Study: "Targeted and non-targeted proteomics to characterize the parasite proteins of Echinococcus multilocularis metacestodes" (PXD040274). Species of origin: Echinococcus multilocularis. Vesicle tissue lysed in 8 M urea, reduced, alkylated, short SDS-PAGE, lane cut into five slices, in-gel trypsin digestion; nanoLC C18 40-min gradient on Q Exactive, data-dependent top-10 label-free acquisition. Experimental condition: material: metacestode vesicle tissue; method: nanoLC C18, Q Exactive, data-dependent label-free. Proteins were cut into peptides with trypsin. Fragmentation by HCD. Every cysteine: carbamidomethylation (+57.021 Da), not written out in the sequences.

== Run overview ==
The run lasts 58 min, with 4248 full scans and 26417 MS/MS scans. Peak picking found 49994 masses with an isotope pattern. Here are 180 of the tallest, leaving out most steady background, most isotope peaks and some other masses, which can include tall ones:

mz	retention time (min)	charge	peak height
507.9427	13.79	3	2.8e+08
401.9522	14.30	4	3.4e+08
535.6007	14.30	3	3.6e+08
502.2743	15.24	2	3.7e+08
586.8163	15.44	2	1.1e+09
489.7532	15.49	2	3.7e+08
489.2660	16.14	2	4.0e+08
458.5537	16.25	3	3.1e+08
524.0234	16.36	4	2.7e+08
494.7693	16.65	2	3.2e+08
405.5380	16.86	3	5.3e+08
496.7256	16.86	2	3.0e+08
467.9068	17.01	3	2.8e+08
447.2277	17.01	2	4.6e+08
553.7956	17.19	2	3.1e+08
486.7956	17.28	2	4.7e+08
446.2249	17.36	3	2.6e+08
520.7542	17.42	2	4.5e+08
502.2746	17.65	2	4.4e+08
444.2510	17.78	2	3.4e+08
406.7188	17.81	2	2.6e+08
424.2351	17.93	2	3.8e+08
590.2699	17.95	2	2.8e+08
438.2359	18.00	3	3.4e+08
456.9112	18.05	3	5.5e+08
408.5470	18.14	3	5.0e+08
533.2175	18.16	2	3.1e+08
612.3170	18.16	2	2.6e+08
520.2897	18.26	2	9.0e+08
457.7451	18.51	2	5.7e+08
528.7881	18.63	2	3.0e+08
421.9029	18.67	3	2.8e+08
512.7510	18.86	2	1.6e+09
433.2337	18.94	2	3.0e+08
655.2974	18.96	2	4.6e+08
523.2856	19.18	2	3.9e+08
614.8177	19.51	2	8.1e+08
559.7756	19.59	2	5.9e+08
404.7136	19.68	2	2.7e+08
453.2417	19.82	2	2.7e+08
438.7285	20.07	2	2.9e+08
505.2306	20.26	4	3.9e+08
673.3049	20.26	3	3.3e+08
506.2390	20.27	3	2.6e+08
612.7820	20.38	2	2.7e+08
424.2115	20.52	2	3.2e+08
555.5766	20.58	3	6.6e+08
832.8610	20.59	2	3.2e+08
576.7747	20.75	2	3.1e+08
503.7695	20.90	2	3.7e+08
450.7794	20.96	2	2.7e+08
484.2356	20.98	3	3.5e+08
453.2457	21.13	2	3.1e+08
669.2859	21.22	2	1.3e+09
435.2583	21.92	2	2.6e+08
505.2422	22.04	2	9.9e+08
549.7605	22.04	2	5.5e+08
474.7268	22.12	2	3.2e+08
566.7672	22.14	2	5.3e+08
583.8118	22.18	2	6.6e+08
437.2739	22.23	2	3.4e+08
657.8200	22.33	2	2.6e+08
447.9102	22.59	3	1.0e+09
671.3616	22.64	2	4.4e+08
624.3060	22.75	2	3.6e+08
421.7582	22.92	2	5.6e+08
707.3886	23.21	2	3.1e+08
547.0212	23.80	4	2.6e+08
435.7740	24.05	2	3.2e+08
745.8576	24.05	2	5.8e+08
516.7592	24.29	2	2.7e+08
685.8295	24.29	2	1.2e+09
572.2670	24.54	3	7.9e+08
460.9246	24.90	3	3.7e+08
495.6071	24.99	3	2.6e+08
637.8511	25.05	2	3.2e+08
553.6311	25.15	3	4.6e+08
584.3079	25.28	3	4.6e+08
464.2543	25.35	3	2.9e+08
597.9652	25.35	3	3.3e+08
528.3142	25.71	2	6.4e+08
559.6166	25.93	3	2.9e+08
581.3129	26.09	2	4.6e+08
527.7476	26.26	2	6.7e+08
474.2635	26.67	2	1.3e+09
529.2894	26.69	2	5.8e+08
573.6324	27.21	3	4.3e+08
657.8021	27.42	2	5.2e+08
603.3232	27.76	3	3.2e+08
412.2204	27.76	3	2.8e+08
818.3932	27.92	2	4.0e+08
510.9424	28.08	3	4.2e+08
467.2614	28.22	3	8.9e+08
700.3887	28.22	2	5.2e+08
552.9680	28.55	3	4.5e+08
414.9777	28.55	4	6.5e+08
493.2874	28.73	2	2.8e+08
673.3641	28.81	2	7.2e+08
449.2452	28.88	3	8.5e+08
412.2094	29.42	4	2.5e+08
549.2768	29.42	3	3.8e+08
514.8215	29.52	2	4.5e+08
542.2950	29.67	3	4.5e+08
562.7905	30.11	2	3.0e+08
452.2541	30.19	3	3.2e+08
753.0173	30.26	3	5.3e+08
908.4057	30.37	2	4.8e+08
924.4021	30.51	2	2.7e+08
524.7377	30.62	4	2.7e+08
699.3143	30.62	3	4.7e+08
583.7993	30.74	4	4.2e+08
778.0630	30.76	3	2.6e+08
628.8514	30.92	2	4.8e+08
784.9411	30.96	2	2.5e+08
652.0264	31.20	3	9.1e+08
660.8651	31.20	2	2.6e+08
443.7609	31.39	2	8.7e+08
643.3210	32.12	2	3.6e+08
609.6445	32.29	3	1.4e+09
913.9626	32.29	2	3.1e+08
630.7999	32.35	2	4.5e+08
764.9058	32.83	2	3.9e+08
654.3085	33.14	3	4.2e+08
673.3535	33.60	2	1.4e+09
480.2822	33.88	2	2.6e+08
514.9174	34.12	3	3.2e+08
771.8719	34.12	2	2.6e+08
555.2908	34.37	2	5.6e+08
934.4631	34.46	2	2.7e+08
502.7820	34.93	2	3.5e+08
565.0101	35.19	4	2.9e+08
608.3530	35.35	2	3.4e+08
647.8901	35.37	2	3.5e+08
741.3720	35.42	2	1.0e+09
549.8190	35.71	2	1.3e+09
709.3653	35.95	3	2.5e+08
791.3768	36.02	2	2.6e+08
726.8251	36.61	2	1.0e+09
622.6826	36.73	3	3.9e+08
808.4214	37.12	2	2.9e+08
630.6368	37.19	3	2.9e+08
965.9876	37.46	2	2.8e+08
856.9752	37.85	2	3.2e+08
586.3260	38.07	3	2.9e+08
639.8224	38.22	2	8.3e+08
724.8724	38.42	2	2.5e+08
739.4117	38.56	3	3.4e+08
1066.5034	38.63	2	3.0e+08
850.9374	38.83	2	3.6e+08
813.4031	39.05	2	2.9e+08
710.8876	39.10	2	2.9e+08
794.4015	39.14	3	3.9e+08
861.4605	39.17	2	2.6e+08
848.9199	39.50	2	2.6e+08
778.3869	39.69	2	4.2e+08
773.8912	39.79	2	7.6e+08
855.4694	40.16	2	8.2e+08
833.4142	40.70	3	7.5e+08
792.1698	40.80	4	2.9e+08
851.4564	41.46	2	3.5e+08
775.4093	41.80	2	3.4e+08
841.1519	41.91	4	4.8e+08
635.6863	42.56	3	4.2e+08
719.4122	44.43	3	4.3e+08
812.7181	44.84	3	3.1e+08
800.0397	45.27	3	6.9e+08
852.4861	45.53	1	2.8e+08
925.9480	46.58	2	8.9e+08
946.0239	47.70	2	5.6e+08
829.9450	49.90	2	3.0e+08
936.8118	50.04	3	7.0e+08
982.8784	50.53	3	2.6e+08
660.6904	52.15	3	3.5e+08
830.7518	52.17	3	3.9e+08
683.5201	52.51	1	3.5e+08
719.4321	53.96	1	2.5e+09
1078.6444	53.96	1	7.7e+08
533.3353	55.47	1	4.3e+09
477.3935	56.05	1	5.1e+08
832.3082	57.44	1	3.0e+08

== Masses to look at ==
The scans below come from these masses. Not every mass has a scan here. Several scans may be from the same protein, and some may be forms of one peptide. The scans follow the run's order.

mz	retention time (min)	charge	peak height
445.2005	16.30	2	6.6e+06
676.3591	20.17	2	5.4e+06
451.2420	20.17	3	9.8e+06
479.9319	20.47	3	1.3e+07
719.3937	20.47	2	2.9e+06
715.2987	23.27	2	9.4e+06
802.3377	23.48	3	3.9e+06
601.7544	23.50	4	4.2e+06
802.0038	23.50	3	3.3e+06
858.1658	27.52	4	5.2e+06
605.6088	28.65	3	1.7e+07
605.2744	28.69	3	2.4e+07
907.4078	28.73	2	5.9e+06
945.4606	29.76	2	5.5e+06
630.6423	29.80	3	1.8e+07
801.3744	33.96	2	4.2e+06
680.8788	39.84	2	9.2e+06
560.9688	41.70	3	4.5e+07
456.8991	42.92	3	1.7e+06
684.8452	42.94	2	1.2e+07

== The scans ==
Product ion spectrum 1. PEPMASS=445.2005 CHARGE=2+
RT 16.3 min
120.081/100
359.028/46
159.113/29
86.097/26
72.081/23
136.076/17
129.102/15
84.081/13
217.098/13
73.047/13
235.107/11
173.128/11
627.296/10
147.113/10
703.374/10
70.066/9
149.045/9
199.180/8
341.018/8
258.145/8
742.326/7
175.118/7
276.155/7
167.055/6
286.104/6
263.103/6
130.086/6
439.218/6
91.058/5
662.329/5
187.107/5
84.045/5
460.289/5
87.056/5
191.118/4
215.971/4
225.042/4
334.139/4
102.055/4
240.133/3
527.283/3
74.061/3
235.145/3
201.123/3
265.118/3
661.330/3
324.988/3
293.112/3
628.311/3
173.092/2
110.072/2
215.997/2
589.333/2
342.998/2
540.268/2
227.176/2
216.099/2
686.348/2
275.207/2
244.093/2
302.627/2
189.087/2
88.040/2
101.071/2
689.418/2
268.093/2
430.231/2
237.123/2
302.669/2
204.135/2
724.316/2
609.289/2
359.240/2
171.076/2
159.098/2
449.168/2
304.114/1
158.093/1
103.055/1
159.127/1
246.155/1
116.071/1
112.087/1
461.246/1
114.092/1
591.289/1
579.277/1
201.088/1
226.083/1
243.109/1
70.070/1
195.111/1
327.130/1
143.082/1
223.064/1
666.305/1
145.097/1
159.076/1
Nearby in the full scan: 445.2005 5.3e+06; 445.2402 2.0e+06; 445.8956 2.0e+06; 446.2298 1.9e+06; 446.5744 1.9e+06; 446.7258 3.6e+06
Candidate sequences: {"FDSTYEK": "99%"}
Protein: Annexin (EmuJ_000243600, A0A087W1V1)
Annotated peaks: F immonium 120.081, Y immonium 136.076, y1-H2O 129.102, K-NH3 immonium 84.081, a2 235.107, y5 627.296, y1 147.113, y2-H2O 258.145, y6 742.326, y2 276.155, DST-H2O internal 286.104, b2 263.103, y1-NH3 130.086, y3 439.218, E-H2O immonium 84.045, E immonium 102.055, T immonium 74.061, y4 540.268, D immonium 88.040, y6-H2O 724.316, y5-H2O 609.289, DST internal 304.114

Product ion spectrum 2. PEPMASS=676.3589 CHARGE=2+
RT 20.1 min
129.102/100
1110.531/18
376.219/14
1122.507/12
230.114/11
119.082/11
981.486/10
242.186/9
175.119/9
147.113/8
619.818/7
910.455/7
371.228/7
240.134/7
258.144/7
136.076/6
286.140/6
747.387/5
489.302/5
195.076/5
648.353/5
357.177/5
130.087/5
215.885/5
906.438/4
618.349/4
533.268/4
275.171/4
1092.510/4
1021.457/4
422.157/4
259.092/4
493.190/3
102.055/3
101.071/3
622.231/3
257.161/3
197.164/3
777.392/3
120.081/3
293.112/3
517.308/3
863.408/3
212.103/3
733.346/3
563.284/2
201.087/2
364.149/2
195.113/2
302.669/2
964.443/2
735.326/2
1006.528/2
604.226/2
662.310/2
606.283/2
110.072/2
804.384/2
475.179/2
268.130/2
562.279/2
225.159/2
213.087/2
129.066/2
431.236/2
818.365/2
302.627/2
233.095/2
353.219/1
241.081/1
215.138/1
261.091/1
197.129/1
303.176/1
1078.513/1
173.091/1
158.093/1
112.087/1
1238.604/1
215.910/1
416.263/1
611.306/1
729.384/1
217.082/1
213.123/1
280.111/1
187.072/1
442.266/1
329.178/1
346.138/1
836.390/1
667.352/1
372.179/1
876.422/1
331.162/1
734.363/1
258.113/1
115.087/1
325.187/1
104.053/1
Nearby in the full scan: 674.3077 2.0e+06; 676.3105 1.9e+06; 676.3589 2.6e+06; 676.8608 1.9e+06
Candidate sequences: {"IKEAYEEITQK": "99%"}
Protein: Annexin (EmuJ_000243600, A0A087W1V1)
Annotated peaks: y1-H2O 129.102, y9 1110.531, y3 376.219, y8 981.486, b2 242.186, y1 147.113, y10++ 619.818, y7 910.455, b3 371.228, y2-NH3 258.144, Y immonium 136.076, y6 747.387, y4 489.302, y1-NH3 130.087, y5 618.349, y2 275.171, y9-H2O 1092.510, YEE internal 422.157, EAYE internal 493.190, E immonium 102.055, Q immonium 101.071, y2-H2O 257.161, b7 863.408, EAY internal 364.149, b2-NH3 225.159, b3-H2O 353.219, y10-NH3++ 611.306, y6-H2O 729.384, b4 442.266, EAY-H2O internal 346.138, prec-H2O++ 667.352, EEI internal 372.179
Probably co-isolated: TQTDEEMTLQR, 2+, precursor 676.31. Ions: y1 175.119, b2 230.114, y2 303.176, b3 331.162, y3 416.263, y4 517.308, y5 648.353, y6 777.392, y7 906.438, y8 1021.457, y9 1122.507

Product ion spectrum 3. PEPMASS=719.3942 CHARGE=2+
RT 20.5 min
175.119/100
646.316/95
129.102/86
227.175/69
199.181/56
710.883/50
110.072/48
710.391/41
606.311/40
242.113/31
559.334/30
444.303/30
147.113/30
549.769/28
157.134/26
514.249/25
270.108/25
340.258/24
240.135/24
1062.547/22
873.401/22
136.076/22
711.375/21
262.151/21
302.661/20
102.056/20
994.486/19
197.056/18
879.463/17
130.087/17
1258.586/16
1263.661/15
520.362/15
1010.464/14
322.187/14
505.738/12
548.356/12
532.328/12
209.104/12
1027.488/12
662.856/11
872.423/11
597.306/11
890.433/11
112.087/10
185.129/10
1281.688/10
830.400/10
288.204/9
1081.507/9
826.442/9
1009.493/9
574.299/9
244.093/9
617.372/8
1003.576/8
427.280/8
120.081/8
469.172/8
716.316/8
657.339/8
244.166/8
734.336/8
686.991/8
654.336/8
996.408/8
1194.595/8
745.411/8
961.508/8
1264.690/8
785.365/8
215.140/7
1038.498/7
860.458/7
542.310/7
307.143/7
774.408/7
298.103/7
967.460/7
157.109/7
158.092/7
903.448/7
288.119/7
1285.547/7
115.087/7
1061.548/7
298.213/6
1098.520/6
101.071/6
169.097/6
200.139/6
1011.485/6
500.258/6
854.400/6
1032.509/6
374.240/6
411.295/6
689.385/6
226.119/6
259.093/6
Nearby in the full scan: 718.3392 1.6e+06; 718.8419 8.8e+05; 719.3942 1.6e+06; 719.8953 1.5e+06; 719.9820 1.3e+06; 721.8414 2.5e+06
Candidate sequences: {"IILAHSEDDLRR": "99%"}
Protein: Annexin (EmuJ_000243600, A0A087W1V1)
Annotated peaks: y1 175.119, b2 227.175, a2 199.181, prec-NH3++ 710.883, H immonium 110.072, prec-H2O++ 710.391, y10++ 606.311, y4 559.334, y3 444.303, y9++ 549.769, LA-CO internal 157.134, y8++ 514.249, b3 340.258, y7-NH3 873.401, E immonium 102.056, b9 994.486, b8 879.463, b11 1263.661, a5 520.362, y8-NH3 1010.464, LAH internal 322.187, y8-NH3++ 505.738, b5 548.356, AH internal 209.104, y8 1027.488, y11++ 662.856, y7-H2O 872.423, y10-H2O++ 597.306, y7 890.433, R-NH3 immonium 112.087, LA internal 185.129, y9-NH3 1081.507, y8-H2O 1009.493, b6-H2O 617.372, y3-NH3 427.280, y5-NH3 657.339, y11-NH3++ 654.336, y10-NH3 1194.595, y4-NH3 542.310, y1-H2O 157.109, y1-NH3 158.092, ILA internal 298.213, y9 1098.520, b4 411.295

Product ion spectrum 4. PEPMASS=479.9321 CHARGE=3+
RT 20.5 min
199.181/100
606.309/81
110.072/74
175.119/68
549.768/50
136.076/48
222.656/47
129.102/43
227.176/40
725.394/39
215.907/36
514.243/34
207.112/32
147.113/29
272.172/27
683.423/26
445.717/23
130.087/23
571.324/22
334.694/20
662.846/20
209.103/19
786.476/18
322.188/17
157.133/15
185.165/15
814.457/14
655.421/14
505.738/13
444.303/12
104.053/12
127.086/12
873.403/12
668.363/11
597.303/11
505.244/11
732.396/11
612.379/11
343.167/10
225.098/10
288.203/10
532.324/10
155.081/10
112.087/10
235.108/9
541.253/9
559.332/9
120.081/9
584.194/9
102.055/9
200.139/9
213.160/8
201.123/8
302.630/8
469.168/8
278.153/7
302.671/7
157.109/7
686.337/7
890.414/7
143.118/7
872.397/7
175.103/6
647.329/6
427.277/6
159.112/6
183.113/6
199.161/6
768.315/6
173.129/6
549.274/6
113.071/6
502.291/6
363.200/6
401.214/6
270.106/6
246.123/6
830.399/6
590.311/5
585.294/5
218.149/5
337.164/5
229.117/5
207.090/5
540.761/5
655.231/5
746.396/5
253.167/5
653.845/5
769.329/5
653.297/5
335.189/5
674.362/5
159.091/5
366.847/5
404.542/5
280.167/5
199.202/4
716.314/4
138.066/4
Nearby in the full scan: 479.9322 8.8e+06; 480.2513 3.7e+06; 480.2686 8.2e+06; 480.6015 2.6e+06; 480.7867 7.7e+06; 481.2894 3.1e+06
Same neutral mass as scan 3, at another charge and at about the same time. Recurring here: that scan's b2, y1, y3, y4, y8++, y9++, y10++ and y11++.
Candidate sequences: {"IILAHSEDDLRR": "99%"}
Protein: Annexin (EmuJ_000243600, A0A087W1V1)
Annotated peaks: a2 199.181, y10++ 606.309, H immonium 110.072, y1 175.119, y9++ 549.768, y3++ 222.656, b2 227.176, y8++ 514.243, y7++ 445.717, y11++ 662.846, AH internal 209.103, LAH internal 322.188, y8-NH3++ 505.738, y3 444.303, y7-NH3 873.403, y10-H2O++ 597.303, y8-H2O++ 505.244, HS internal 225.098, R-NH3 immonium 112.087, y9-NH3++ 541.253, y4 559.332, E immonium 102.055, DL-CO internal 201.123, HSED internal 469.168, y1-H2O 157.109, y3-NH3 427.277, DL internal 229.117, y9-H2O++ 540.761, y11-H2O++ 653.845, y5 674.362, y9+++ 366.847, y10+++ 404.542, y4++ 280.167

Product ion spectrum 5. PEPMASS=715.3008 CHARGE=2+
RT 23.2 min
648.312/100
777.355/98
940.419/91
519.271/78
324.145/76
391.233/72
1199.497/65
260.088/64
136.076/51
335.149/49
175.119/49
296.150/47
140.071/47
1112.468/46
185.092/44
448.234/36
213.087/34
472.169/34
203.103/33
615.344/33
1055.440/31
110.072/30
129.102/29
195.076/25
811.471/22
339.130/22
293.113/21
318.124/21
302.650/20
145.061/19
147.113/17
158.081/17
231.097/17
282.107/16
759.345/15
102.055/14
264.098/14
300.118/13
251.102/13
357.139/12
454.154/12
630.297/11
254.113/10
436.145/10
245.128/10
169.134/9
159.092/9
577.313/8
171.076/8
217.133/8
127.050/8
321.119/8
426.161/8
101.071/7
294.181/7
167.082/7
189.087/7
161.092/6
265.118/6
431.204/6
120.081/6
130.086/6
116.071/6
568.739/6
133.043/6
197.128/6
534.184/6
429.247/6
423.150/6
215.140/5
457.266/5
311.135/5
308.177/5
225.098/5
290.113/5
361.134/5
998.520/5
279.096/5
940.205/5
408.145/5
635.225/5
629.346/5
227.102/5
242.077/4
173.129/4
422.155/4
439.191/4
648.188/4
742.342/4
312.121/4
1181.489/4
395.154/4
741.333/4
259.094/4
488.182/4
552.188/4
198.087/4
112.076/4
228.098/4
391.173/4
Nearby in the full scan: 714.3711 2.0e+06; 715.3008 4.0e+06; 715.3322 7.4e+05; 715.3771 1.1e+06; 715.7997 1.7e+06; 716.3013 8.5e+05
Candidate sequences: {"ETSGDYEEALCR": "99%"}
Protein: Annexin (EmuJ_000243600, A0A087W1V1)
Annotated peaks: y5 648.312, y6 777.355, y7 940.419, y4 519.271, y10 1199.497, SGD internal 260.088, Y immonium 136.076, y2 335.149, y1 175.119, y9 1112.468, y3 448.234, b2-H2O 213.087, b5-H2O 472.169, a2 203.103, y8 1055.440, YE internal 293.113, SG internal 145.061, b2 231.097, y6-H2O 759.345, a1 102.055, b3-H2O 300.118, DY-CO internal 251.102, b4-H2O 357.139, y5-H2O 630.297, TS-H2O internal 171.076, SG-H2O internal 127.050, TS internal 189.087, TS-CO internal 161.092, YE-CO internal 265.118, y3-NH3 431.204, C(cam) immonium 133.043, SGDY internal 423.150, TSGD internal 361.134, DY internal 279.096, b6-H2O 635.225, SGD-H2O internal 242.077, YEE internal 422.155, y10-H2O 1181.489, EE internal 259.094

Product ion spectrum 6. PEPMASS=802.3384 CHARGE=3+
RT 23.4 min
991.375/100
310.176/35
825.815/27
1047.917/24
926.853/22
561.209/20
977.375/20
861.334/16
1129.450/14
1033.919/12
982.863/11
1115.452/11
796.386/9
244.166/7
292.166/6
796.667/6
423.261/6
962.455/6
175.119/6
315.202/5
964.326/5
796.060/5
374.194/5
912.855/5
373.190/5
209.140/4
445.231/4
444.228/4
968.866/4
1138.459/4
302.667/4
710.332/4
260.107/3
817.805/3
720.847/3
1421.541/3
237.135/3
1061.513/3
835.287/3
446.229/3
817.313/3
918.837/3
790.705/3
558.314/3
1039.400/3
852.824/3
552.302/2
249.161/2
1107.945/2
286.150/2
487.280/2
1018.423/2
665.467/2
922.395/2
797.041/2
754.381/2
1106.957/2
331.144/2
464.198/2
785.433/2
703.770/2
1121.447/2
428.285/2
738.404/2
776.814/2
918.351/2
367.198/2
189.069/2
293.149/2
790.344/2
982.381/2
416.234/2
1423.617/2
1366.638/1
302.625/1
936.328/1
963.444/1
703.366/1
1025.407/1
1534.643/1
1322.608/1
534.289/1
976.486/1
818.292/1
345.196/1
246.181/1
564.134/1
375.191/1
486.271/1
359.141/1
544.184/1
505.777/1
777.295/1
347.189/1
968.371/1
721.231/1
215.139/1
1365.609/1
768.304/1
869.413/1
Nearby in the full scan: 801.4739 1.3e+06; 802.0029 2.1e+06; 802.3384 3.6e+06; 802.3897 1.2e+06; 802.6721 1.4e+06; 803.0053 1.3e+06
Candidate sequences: {"RECDCNESQAREDAMEIYK picked at isotope +1": "99%"}
Protein: Annexin (EmuJ_000243600, A0A087W1V1)
Annotated peaks: b16++ 991.375, y2 310.176, b13++ 825.815, b17++ 1047.917, b15++ 926.853, b4 561.209, b14++ 861.334, b18++ 1129.450, b16-NH3++ 982.863, y18-H2O++ 1115.452, y2-H2O 292.166, y3 423.261, b7 964.326, y12++ 720.847, b6 835.287, b17-NH3++ 1039.400, b14-NH3++ 852.824, y4 552.302, b2 286.150, y15++ 922.395, y6 754.381, b15-NH3++ 918.351, y2-NH3 293.149, a7 936.328, y4-H2O 534.289, b4-NH3 544.184, b12++ 768.304, y7 869.413

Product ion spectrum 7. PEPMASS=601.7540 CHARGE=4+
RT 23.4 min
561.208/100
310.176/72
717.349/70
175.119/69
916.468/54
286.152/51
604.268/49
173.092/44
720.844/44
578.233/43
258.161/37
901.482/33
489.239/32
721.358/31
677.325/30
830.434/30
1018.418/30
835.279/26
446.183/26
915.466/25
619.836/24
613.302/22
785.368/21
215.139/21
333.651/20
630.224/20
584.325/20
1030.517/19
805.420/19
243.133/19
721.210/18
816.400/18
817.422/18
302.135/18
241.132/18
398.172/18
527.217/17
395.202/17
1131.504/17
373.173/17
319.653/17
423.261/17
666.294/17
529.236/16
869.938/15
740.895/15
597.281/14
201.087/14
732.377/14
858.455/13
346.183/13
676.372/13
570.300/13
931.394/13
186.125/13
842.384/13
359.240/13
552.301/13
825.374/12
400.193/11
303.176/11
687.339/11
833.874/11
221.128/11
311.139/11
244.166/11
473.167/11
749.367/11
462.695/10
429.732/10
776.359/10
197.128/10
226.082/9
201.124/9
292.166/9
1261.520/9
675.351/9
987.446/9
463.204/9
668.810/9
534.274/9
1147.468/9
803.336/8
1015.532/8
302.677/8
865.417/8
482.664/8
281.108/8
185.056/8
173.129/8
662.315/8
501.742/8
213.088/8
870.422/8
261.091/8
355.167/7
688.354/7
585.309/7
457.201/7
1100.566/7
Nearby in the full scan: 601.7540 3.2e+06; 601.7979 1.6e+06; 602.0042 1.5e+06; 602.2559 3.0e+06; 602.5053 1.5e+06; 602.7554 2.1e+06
Candidate sequences: {"RECDCNESQAREDAMEIYK": "99%"}
Protein: Annexin (EmuJ_000243600, A0A087W1V1)
Annotated peaks: b4 561.208, y2 310.176, b2 286.152, y12++ 720.844, a2 258.161, y11++ 677.325, b6 835.279, b3 446.183, y10++ 613.302, y13++ 785.368, y3 423.261, y14++ 842.384, y4 552.301, y14-NH3++ 833.874, y13-H2O++ 776.359, y2-H2O 292.166, y11-NH3++ 668.810, b7++ 482.664, b4++ 281.108

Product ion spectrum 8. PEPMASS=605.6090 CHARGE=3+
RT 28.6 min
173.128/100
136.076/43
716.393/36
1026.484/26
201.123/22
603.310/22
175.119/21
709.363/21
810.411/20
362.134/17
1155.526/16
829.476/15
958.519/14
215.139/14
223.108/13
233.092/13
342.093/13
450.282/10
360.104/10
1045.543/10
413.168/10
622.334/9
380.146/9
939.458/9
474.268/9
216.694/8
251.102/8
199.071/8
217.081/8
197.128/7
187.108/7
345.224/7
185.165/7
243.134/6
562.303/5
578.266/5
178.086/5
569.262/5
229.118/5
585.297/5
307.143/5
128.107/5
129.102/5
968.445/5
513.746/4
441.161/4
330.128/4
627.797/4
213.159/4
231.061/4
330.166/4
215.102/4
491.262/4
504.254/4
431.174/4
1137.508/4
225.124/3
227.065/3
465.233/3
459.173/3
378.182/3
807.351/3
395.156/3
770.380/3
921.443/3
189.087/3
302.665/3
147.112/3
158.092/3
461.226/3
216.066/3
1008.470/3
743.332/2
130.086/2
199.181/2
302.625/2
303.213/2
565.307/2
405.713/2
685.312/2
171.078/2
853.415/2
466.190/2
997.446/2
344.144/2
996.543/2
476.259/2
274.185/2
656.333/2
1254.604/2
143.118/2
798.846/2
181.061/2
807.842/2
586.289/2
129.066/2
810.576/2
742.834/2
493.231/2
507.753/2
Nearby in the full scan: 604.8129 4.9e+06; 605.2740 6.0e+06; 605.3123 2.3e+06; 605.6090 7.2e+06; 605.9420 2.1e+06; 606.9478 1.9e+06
Candidate sequences: {"SLEDDVESETSGDFKR picked at isotope +1": "99%"}
Protein: Annexin (EmuJ_000243600, A0A087W1V1)
Annotated peaks: a2 173.128, y9 1026.484, b2 201.123, y1 175.119, y6 709.363, y7 810.411, y10 1155.526, LE-CO internal 215.139, EDD-H2O internal 342.093, y3 450.282, EDD internal 360.104, y5 622.334, y8 939.458, ES-H2O internal 199.071, ES internal 217.081, DV-CO internal 187.108, LE internal 243.134, y10++ 578.266, y10-H2O++ 569.262, VE internal 229.118, y9++ 513.746, DDV internal 330.128, y11++ 627.797, DD internal 231.061, b3 330.166, DV internal 215.102, DVES internal 431.174, y10-H2O 1137.508, LE-H2O internal 225.124, EDDV internal 459.173, y14++ 807.351, y8-H2O 921.443, TS internal 189.087, y5-H2O++ 302.665, y1-NH3 158.092, y8-H2O++ 461.226, y9-H2O 1008.470, y13++ iso1 743.332, y2 303.213, y4 565.307, y7++ 405.713, y12++ 685.312, TS-H2O internal 171.078, DVE internal 344.144, y11 1254.604, y14-NH3++ 798.846, y13++ 742.834

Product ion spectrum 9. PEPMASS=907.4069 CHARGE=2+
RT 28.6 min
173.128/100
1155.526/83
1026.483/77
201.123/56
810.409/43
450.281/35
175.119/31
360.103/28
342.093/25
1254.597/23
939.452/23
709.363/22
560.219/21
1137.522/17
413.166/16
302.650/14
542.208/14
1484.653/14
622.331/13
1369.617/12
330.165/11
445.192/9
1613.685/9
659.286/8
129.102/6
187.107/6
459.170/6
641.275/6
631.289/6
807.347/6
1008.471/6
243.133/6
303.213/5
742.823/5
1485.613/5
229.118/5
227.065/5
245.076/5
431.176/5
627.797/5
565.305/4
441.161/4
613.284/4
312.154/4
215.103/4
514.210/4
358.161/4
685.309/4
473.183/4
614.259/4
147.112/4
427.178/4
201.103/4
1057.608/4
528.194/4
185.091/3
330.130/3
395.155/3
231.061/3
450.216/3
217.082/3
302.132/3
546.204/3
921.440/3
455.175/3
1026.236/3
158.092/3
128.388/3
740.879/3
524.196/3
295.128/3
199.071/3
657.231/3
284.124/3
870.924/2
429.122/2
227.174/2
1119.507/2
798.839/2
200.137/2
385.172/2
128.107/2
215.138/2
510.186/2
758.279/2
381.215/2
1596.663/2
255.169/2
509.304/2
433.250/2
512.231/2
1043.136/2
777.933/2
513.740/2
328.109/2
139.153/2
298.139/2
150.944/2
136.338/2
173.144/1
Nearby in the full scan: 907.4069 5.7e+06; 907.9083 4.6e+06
Candidate sequences: {"SLEDDVESETSGDFKR": "99%"}
Protein: Annexin (EmuJ_000243600, A0A087W1V1)
Annotated peaks: a2 173.128, y10 1155.526, y9 1026.483, b2 201.123, y7 810.409, y3 450.281, y1 175.119, EDD internal 360.103, EDD-H2O internal 342.093, y11 1254.597, y8 939.452, y6 709.363, b5 560.219, y10-H2O 1137.522, b5-H2O 542.208, y13 1484.653, y5 622.331, y12 1369.617, b3 330.165, b4 445.192, y14 1613.685, b6 659.286, DV-CO internal 187.107, EDDV internal 459.170, b6-H2O 641.275, a6 631.289, y14++ 807.347, y9-H2O 1008.471, LE internal 243.133, y2 303.213, y13++ 742.823, VE internal 229.118, ED-H2O internal 227.065, ED internal 245.076, DVES internal 431.176, y11++ 627.797, y4 565.305, b3-H2O 312.154, DV internal 215.103, LED internal 358.161, y12++ 685.309, b4-H2O 427.178, DDV internal 330.130, DD internal 231.061, ES internal 217.082, y8-H2O 921.440, y1-NH3 158.092, ES-H2O internal 199.071, y14-NH3++ 798.839, LE-CO internal 215.138, y14-NH3 1596.663, y3-NH3 433.250, y9++ 513.740

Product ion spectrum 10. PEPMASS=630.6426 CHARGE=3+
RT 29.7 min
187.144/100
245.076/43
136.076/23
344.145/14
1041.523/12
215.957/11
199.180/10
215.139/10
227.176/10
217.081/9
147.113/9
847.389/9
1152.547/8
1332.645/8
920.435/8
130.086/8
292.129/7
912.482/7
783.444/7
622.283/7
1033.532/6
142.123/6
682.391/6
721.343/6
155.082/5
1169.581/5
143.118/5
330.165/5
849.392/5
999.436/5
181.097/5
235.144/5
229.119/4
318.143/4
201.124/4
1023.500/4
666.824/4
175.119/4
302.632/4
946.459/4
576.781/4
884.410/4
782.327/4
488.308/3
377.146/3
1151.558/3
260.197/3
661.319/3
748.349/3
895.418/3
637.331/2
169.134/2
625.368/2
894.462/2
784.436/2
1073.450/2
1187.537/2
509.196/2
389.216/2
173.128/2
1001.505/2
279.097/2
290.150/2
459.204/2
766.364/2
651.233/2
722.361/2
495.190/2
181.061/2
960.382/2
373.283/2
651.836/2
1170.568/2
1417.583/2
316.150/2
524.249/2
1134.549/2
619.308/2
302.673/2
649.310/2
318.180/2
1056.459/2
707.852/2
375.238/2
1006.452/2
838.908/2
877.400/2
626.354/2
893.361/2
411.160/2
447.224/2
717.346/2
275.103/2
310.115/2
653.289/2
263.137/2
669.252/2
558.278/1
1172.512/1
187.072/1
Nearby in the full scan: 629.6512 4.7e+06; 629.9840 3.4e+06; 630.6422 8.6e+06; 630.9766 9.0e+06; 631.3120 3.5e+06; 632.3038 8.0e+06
Candidate sequences: {"TIDEVYQEETGHDLIK": "99%"}
Protein: Annexin (EmuJ_000243600, A0A087W1V1)
Annotated peaks: y3++ 187.144, DE internal 245.076, Y immonium 136.076, DEV internal 344.145, y9 1041.523, LI-CO internal 199.180, b2 215.139, LI internal 227.176, DE-CO internal 217.081, y1 147.113, y10-NH3 1152.547, y11 1332.645, y1-NH3 130.086, YQ internal 292.129, y8 912.482, y7 783.444, y6 682.391, b6 721.343, y10 1169.581, b3 330.165, b7 849.392, VY-CO internal 235.144, ID internal 229.119, ID-CO internal 201.124, y11++ 666.824, y10-NH3++ 576.781, y4 488.308, y2 260.197, y5 625.368, y8-H2O 894.462, y3 373.283, y12-NH3++ 707.852, TGHD internal 411.160, GHD internal 310.115, VY internal 263.137, b5 558.278

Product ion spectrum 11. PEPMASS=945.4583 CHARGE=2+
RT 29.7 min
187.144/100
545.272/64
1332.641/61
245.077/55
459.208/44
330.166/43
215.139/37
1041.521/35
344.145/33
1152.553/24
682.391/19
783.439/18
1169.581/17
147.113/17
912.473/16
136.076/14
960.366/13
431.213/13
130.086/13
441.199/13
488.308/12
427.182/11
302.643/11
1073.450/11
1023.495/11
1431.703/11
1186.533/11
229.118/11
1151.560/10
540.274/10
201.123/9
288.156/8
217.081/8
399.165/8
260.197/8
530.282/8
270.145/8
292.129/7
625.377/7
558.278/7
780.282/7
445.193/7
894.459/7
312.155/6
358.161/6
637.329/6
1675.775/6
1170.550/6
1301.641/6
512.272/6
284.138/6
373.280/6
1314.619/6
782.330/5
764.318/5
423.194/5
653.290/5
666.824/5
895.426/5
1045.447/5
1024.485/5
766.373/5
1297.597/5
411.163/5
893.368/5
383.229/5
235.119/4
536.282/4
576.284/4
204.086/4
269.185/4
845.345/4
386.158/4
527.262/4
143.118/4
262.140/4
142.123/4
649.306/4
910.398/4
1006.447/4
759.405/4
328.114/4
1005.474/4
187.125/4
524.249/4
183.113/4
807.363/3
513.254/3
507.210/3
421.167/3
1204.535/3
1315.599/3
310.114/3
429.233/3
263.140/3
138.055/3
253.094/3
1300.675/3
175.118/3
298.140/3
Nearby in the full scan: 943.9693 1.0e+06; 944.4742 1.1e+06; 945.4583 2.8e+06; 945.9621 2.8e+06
The same neutral mass as scan 10, at another charge and at about the same time. The peaks in common include that scan's y4, y6, y7, y8, y9, y10, y11 and y11++.
Candidate sequences: {"TIDEVYQEETGHDLIK": "99%"}
Protein: Annexin (EmuJ_000243600, A0A087W1V1)
Annotated peaks: a2 187.144, y11 1332.641, DE internal 245.077, b4 459.208, b3 330.166, b2 215.139, y9 1041.521, DEV internal 344.145, y10-NH3 1152.553, y6 682.391, y7 783.439, y10 1169.581, y1 147.113, y8 912.473, Y immonium 136.076, a4 431.213, y1-NH3 130.086, b4-H2O 441.199, y4 488.308, y12 1431.703, ID internal 229.118, y10-H2O 1151.560, ID-CO internal 201.123, DE-CO internal 217.081, y2 260.197, a5 530.282, YQ internal 292.129, b5 558.278, y8-H2O 894.459, b3-H2O 312.155, IDE internal 358.161, y14 1675.775, y3 373.280, y11++ 666.824, y9-NH3 1024.485, TGHD internal 411.163, y10-H2O++ 576.284, DEVY internal 507.210, GHD internal 310.114, VY internal 263.140, HD internal 253.094

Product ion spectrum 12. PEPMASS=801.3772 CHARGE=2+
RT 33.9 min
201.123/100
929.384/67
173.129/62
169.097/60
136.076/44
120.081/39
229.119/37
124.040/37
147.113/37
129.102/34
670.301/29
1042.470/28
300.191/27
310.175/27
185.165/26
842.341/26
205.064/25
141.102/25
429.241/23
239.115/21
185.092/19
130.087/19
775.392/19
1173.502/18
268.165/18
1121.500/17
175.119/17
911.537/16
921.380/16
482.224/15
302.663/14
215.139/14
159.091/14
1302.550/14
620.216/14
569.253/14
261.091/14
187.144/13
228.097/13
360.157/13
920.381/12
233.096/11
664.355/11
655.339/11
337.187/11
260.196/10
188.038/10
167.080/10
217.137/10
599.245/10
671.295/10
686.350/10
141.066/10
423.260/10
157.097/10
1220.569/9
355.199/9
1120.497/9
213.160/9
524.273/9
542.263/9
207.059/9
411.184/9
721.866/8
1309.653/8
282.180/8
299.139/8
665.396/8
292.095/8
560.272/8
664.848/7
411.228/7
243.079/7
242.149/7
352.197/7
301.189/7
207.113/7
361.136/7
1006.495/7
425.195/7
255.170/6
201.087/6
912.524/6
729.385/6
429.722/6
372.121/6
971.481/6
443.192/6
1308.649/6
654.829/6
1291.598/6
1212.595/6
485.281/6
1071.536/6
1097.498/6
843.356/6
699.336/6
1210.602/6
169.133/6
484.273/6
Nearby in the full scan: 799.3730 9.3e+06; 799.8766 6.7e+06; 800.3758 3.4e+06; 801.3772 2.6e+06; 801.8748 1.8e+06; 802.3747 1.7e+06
Candidate sequences: {"SLVEMISGDTSGDYK": "90%"}
Protein: Annexin (EmuJ_000243600, A0A087W1V1)
Annotated peaks: b2 201.123, y9 929.384, a2 173.129, Y immonium 136.076, y1 147.113, y1-H2O 129.102, y6 670.301, y10 1042.470, b3 300.191, y2 310.175, y8 842.341, b4 429.241, y1-NH3 130.087, y11 1173.502, y4 482.224, y12 1302.550, y5 569.253, VEM internal 360.157, b6-H2O 655.339, b11 1120.497, b5-H2O 542.263, b3-H2O 282.180, b5 560.272, b4-H2O 411.228, SGDT internal 361.136, y3 425.195

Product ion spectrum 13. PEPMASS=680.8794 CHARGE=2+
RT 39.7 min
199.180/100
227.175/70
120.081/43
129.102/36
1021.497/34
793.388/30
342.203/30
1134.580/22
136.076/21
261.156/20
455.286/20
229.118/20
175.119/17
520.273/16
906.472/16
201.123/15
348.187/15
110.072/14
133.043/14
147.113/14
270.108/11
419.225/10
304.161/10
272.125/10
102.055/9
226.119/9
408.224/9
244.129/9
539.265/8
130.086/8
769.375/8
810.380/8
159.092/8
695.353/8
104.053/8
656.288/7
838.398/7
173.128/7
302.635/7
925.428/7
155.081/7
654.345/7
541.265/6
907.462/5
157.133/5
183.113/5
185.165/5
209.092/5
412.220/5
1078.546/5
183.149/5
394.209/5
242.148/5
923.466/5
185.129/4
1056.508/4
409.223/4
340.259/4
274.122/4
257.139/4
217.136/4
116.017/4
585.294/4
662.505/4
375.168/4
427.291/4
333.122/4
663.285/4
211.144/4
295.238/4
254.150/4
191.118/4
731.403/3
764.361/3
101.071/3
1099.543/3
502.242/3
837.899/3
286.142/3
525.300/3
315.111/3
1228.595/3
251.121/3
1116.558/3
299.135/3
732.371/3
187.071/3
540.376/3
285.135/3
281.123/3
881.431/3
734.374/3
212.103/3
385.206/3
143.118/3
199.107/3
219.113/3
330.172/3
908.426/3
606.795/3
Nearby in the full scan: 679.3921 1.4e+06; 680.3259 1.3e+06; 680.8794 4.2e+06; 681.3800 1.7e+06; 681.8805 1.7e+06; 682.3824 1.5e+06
Candidate sequences: {"LLIDILCTASNK": "99%"}
Protein: Annexin (EmuJ_000243600, A0A087W1V1)
Annotated peaks: a2 199.180, b2 227.175, y1-H2O 129.102, y9 1021.497, y7 793.388, LID internal 342.203, y10 1134.580, y2 261.156, b4 455.286, ID internal 229.118, y5 520.273, y8 906.472, ID-CO internal 201.123, y3 348.187, C(cam) immonium 133.043, y1 147.113, y4 419.225, y2-NH3 244.129, y1-NH3 130.086, b3 340.259, LC internal 274.122, LCT internal 375.168, a4 427.291, CTA internal 333.122, CTA-H2O internal 315.111

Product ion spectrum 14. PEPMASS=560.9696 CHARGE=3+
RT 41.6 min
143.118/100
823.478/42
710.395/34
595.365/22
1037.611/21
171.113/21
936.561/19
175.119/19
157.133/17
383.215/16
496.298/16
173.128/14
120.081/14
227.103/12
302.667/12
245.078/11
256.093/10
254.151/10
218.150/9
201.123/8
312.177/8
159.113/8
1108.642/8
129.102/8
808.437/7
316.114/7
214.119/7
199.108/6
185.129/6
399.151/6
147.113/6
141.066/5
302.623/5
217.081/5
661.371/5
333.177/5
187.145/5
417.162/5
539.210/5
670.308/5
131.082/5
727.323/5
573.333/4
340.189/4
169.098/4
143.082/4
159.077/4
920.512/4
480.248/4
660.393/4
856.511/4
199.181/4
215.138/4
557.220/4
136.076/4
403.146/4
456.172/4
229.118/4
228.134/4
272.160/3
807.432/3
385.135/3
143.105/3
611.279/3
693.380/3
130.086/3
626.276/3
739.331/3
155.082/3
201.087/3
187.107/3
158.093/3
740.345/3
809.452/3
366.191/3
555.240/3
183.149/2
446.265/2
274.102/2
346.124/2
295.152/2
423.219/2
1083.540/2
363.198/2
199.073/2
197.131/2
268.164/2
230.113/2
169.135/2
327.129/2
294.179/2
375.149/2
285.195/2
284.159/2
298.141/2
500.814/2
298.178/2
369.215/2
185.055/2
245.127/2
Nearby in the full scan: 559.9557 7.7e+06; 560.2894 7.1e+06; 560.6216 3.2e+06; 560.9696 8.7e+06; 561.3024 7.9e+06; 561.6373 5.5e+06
Candidate sequences: {"GLGTDEATIIDVLAHR": "99%"}
Protein: Annexin (EmuJ_000243600, A0A087W1V1)
Annotated peaks: a2 143.118, y7 823.478, y6 710.395, y5 595.365, y9 1037.611, b2 171.113, y8 936.561, y1 175.119, LA-CO internal 157.133, y3 383.215, y4 496.298, DE internal 245.078, GTD-H2O internal 256.093, LGT-H2O internal 254.151, ID-CO internal 201.123, y2 312.177, y10 1108.642, DEA internal 316.114, LA internal 185.129, GT-H2O internal 141.066, TD internal 217.081, TI-CO internal 187.145, TDEA internal 417.162, GT-CO internal 131.082, b8-H2O 727.323, GT internal 159.077, TI internal 215.138, GTDE internal 403.146, ID internal 229.118, b3 228.134, LGT internal 272.160, b7-H2O 626.276, EA internal 201.087, y1-NH3 158.093, y3-NH3 366.191, b6-H2O 555.240, GTD internal 274.102, TDE internal 346.124, y2-NH3 295.152, TD-H2O internal 199.073

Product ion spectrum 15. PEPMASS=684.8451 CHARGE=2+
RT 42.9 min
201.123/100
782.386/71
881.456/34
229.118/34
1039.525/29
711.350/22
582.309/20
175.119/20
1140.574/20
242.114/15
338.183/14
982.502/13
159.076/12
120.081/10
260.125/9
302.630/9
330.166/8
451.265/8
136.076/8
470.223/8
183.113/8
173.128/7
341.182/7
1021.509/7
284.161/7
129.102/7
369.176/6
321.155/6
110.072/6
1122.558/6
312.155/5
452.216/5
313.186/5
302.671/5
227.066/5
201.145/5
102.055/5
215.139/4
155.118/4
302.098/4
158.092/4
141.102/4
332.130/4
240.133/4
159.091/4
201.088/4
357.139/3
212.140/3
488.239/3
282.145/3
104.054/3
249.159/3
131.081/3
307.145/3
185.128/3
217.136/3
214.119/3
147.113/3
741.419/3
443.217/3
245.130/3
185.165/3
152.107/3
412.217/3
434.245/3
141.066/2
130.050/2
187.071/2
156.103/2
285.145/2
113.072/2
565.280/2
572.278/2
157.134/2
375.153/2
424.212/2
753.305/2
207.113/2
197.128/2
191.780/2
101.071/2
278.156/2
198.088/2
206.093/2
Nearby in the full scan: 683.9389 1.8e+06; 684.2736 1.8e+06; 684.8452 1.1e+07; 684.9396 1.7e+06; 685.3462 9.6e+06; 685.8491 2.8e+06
Candidate sequences: {"DLTGTVAEMLYR": "99%"}
Protein: Annexin (EmuJ_000243600, A0A087W1V1)
Annotated peaks: a2 201.123, y6 782.386, y7 881.456, b2 229.118, y9 1039.525, y5 711.350, y4 582.309, y1 175.119, y10 1140.574, TGT-H2O internal 242.114, y2 338.183, y8 982.502, TG internal 159.076, TGT internal 260.125, b3 330.166, y3 451.265, Y immonium 136.076, b5-H2O 470.223, y9-H2O 1021.509, b4-H2O 369.176, y2-NH3 321.155, y10-H2O 1122.558, b3-H2O 312.155, E immonium 102.055, LT internal 215.139, y1-NH3 158.092, AEM internal 332.130, AE internal 201.088, b5 488.239, M immonium 104.054, TG-CO internal 131.081, ML-CO internal 217.136, ML internal 245.130, TG-H2O internal 141.066, y4-NH3 565.280, LT-H2O internal 197.128

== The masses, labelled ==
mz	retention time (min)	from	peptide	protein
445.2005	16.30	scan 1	FDSTYEK	Annexin (A0A087W1V1)
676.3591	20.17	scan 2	IKEAYEEITQK	Annexin (A0A087W1V1)
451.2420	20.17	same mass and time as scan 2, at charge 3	IKEAYEEITQK	Annexin (A0A087W1V1)
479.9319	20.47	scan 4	IILAHSEDDLRR	Annexin (A0A087W1V1)
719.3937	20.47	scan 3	IILAHSEDDLRR	Annexin (A0A087W1V1)
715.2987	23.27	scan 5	ETSGDYEEALCR	Annexin (A0A087W1V1)
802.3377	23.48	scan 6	RECDCNESQAREDAMEIYK picked at isotope +1	Annexin (A0A087W1V1)
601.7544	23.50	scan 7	RECDCNESQAREDAMEIYK	Annexin (A0A087W1V1)
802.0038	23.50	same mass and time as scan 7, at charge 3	RECDCNESQAREDAMEIYK	Annexin (A0A087W1V1)
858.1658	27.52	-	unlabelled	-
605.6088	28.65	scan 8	SLEDDVESETSGDFKR picked at isotope +1	Annexin (A0A087W1V1)
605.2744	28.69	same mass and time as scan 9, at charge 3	SLEDDVESETSGDFKR	Annexin (A0A087W1V1)
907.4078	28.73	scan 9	SLEDDVESETSGDFKR	Annexin (A0A087W1V1)
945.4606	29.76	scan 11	TIDEVYQEETGHDLIK	Annexin (A0A087W1V1)
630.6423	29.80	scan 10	TIDEVYQEETGHDLIK	Annexin (A0A087W1V1)
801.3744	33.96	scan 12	SLVEMISGDTSGDYK	Annexin (A0A087W1V1)
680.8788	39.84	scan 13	LLIDILCTASNK	Annexin (A0A087W1V1)
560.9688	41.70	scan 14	GLGTDEATIIDVLAHR	Annexin (A0A087W1V1)
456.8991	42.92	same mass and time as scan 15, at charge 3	DLTGTVAEMLYR	Annexin (A0A087W1V1)
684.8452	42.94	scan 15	DLTGTVAEMLYR	Annexin (A0A087W1V1)

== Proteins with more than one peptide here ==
- Scans 1, 2, 3, 4, 5, 6, 7, 8, 9, 10, 11, 12, 13, 14 and 15: 11 peptides of Annexin (EmuJ_000243600, A0A087W1V1). These scans cover residues 25-40, 104-115, 120-146, 156-174, 201-216, 221-232, 239-250, 265-276 and 281-302 of its 310 residues.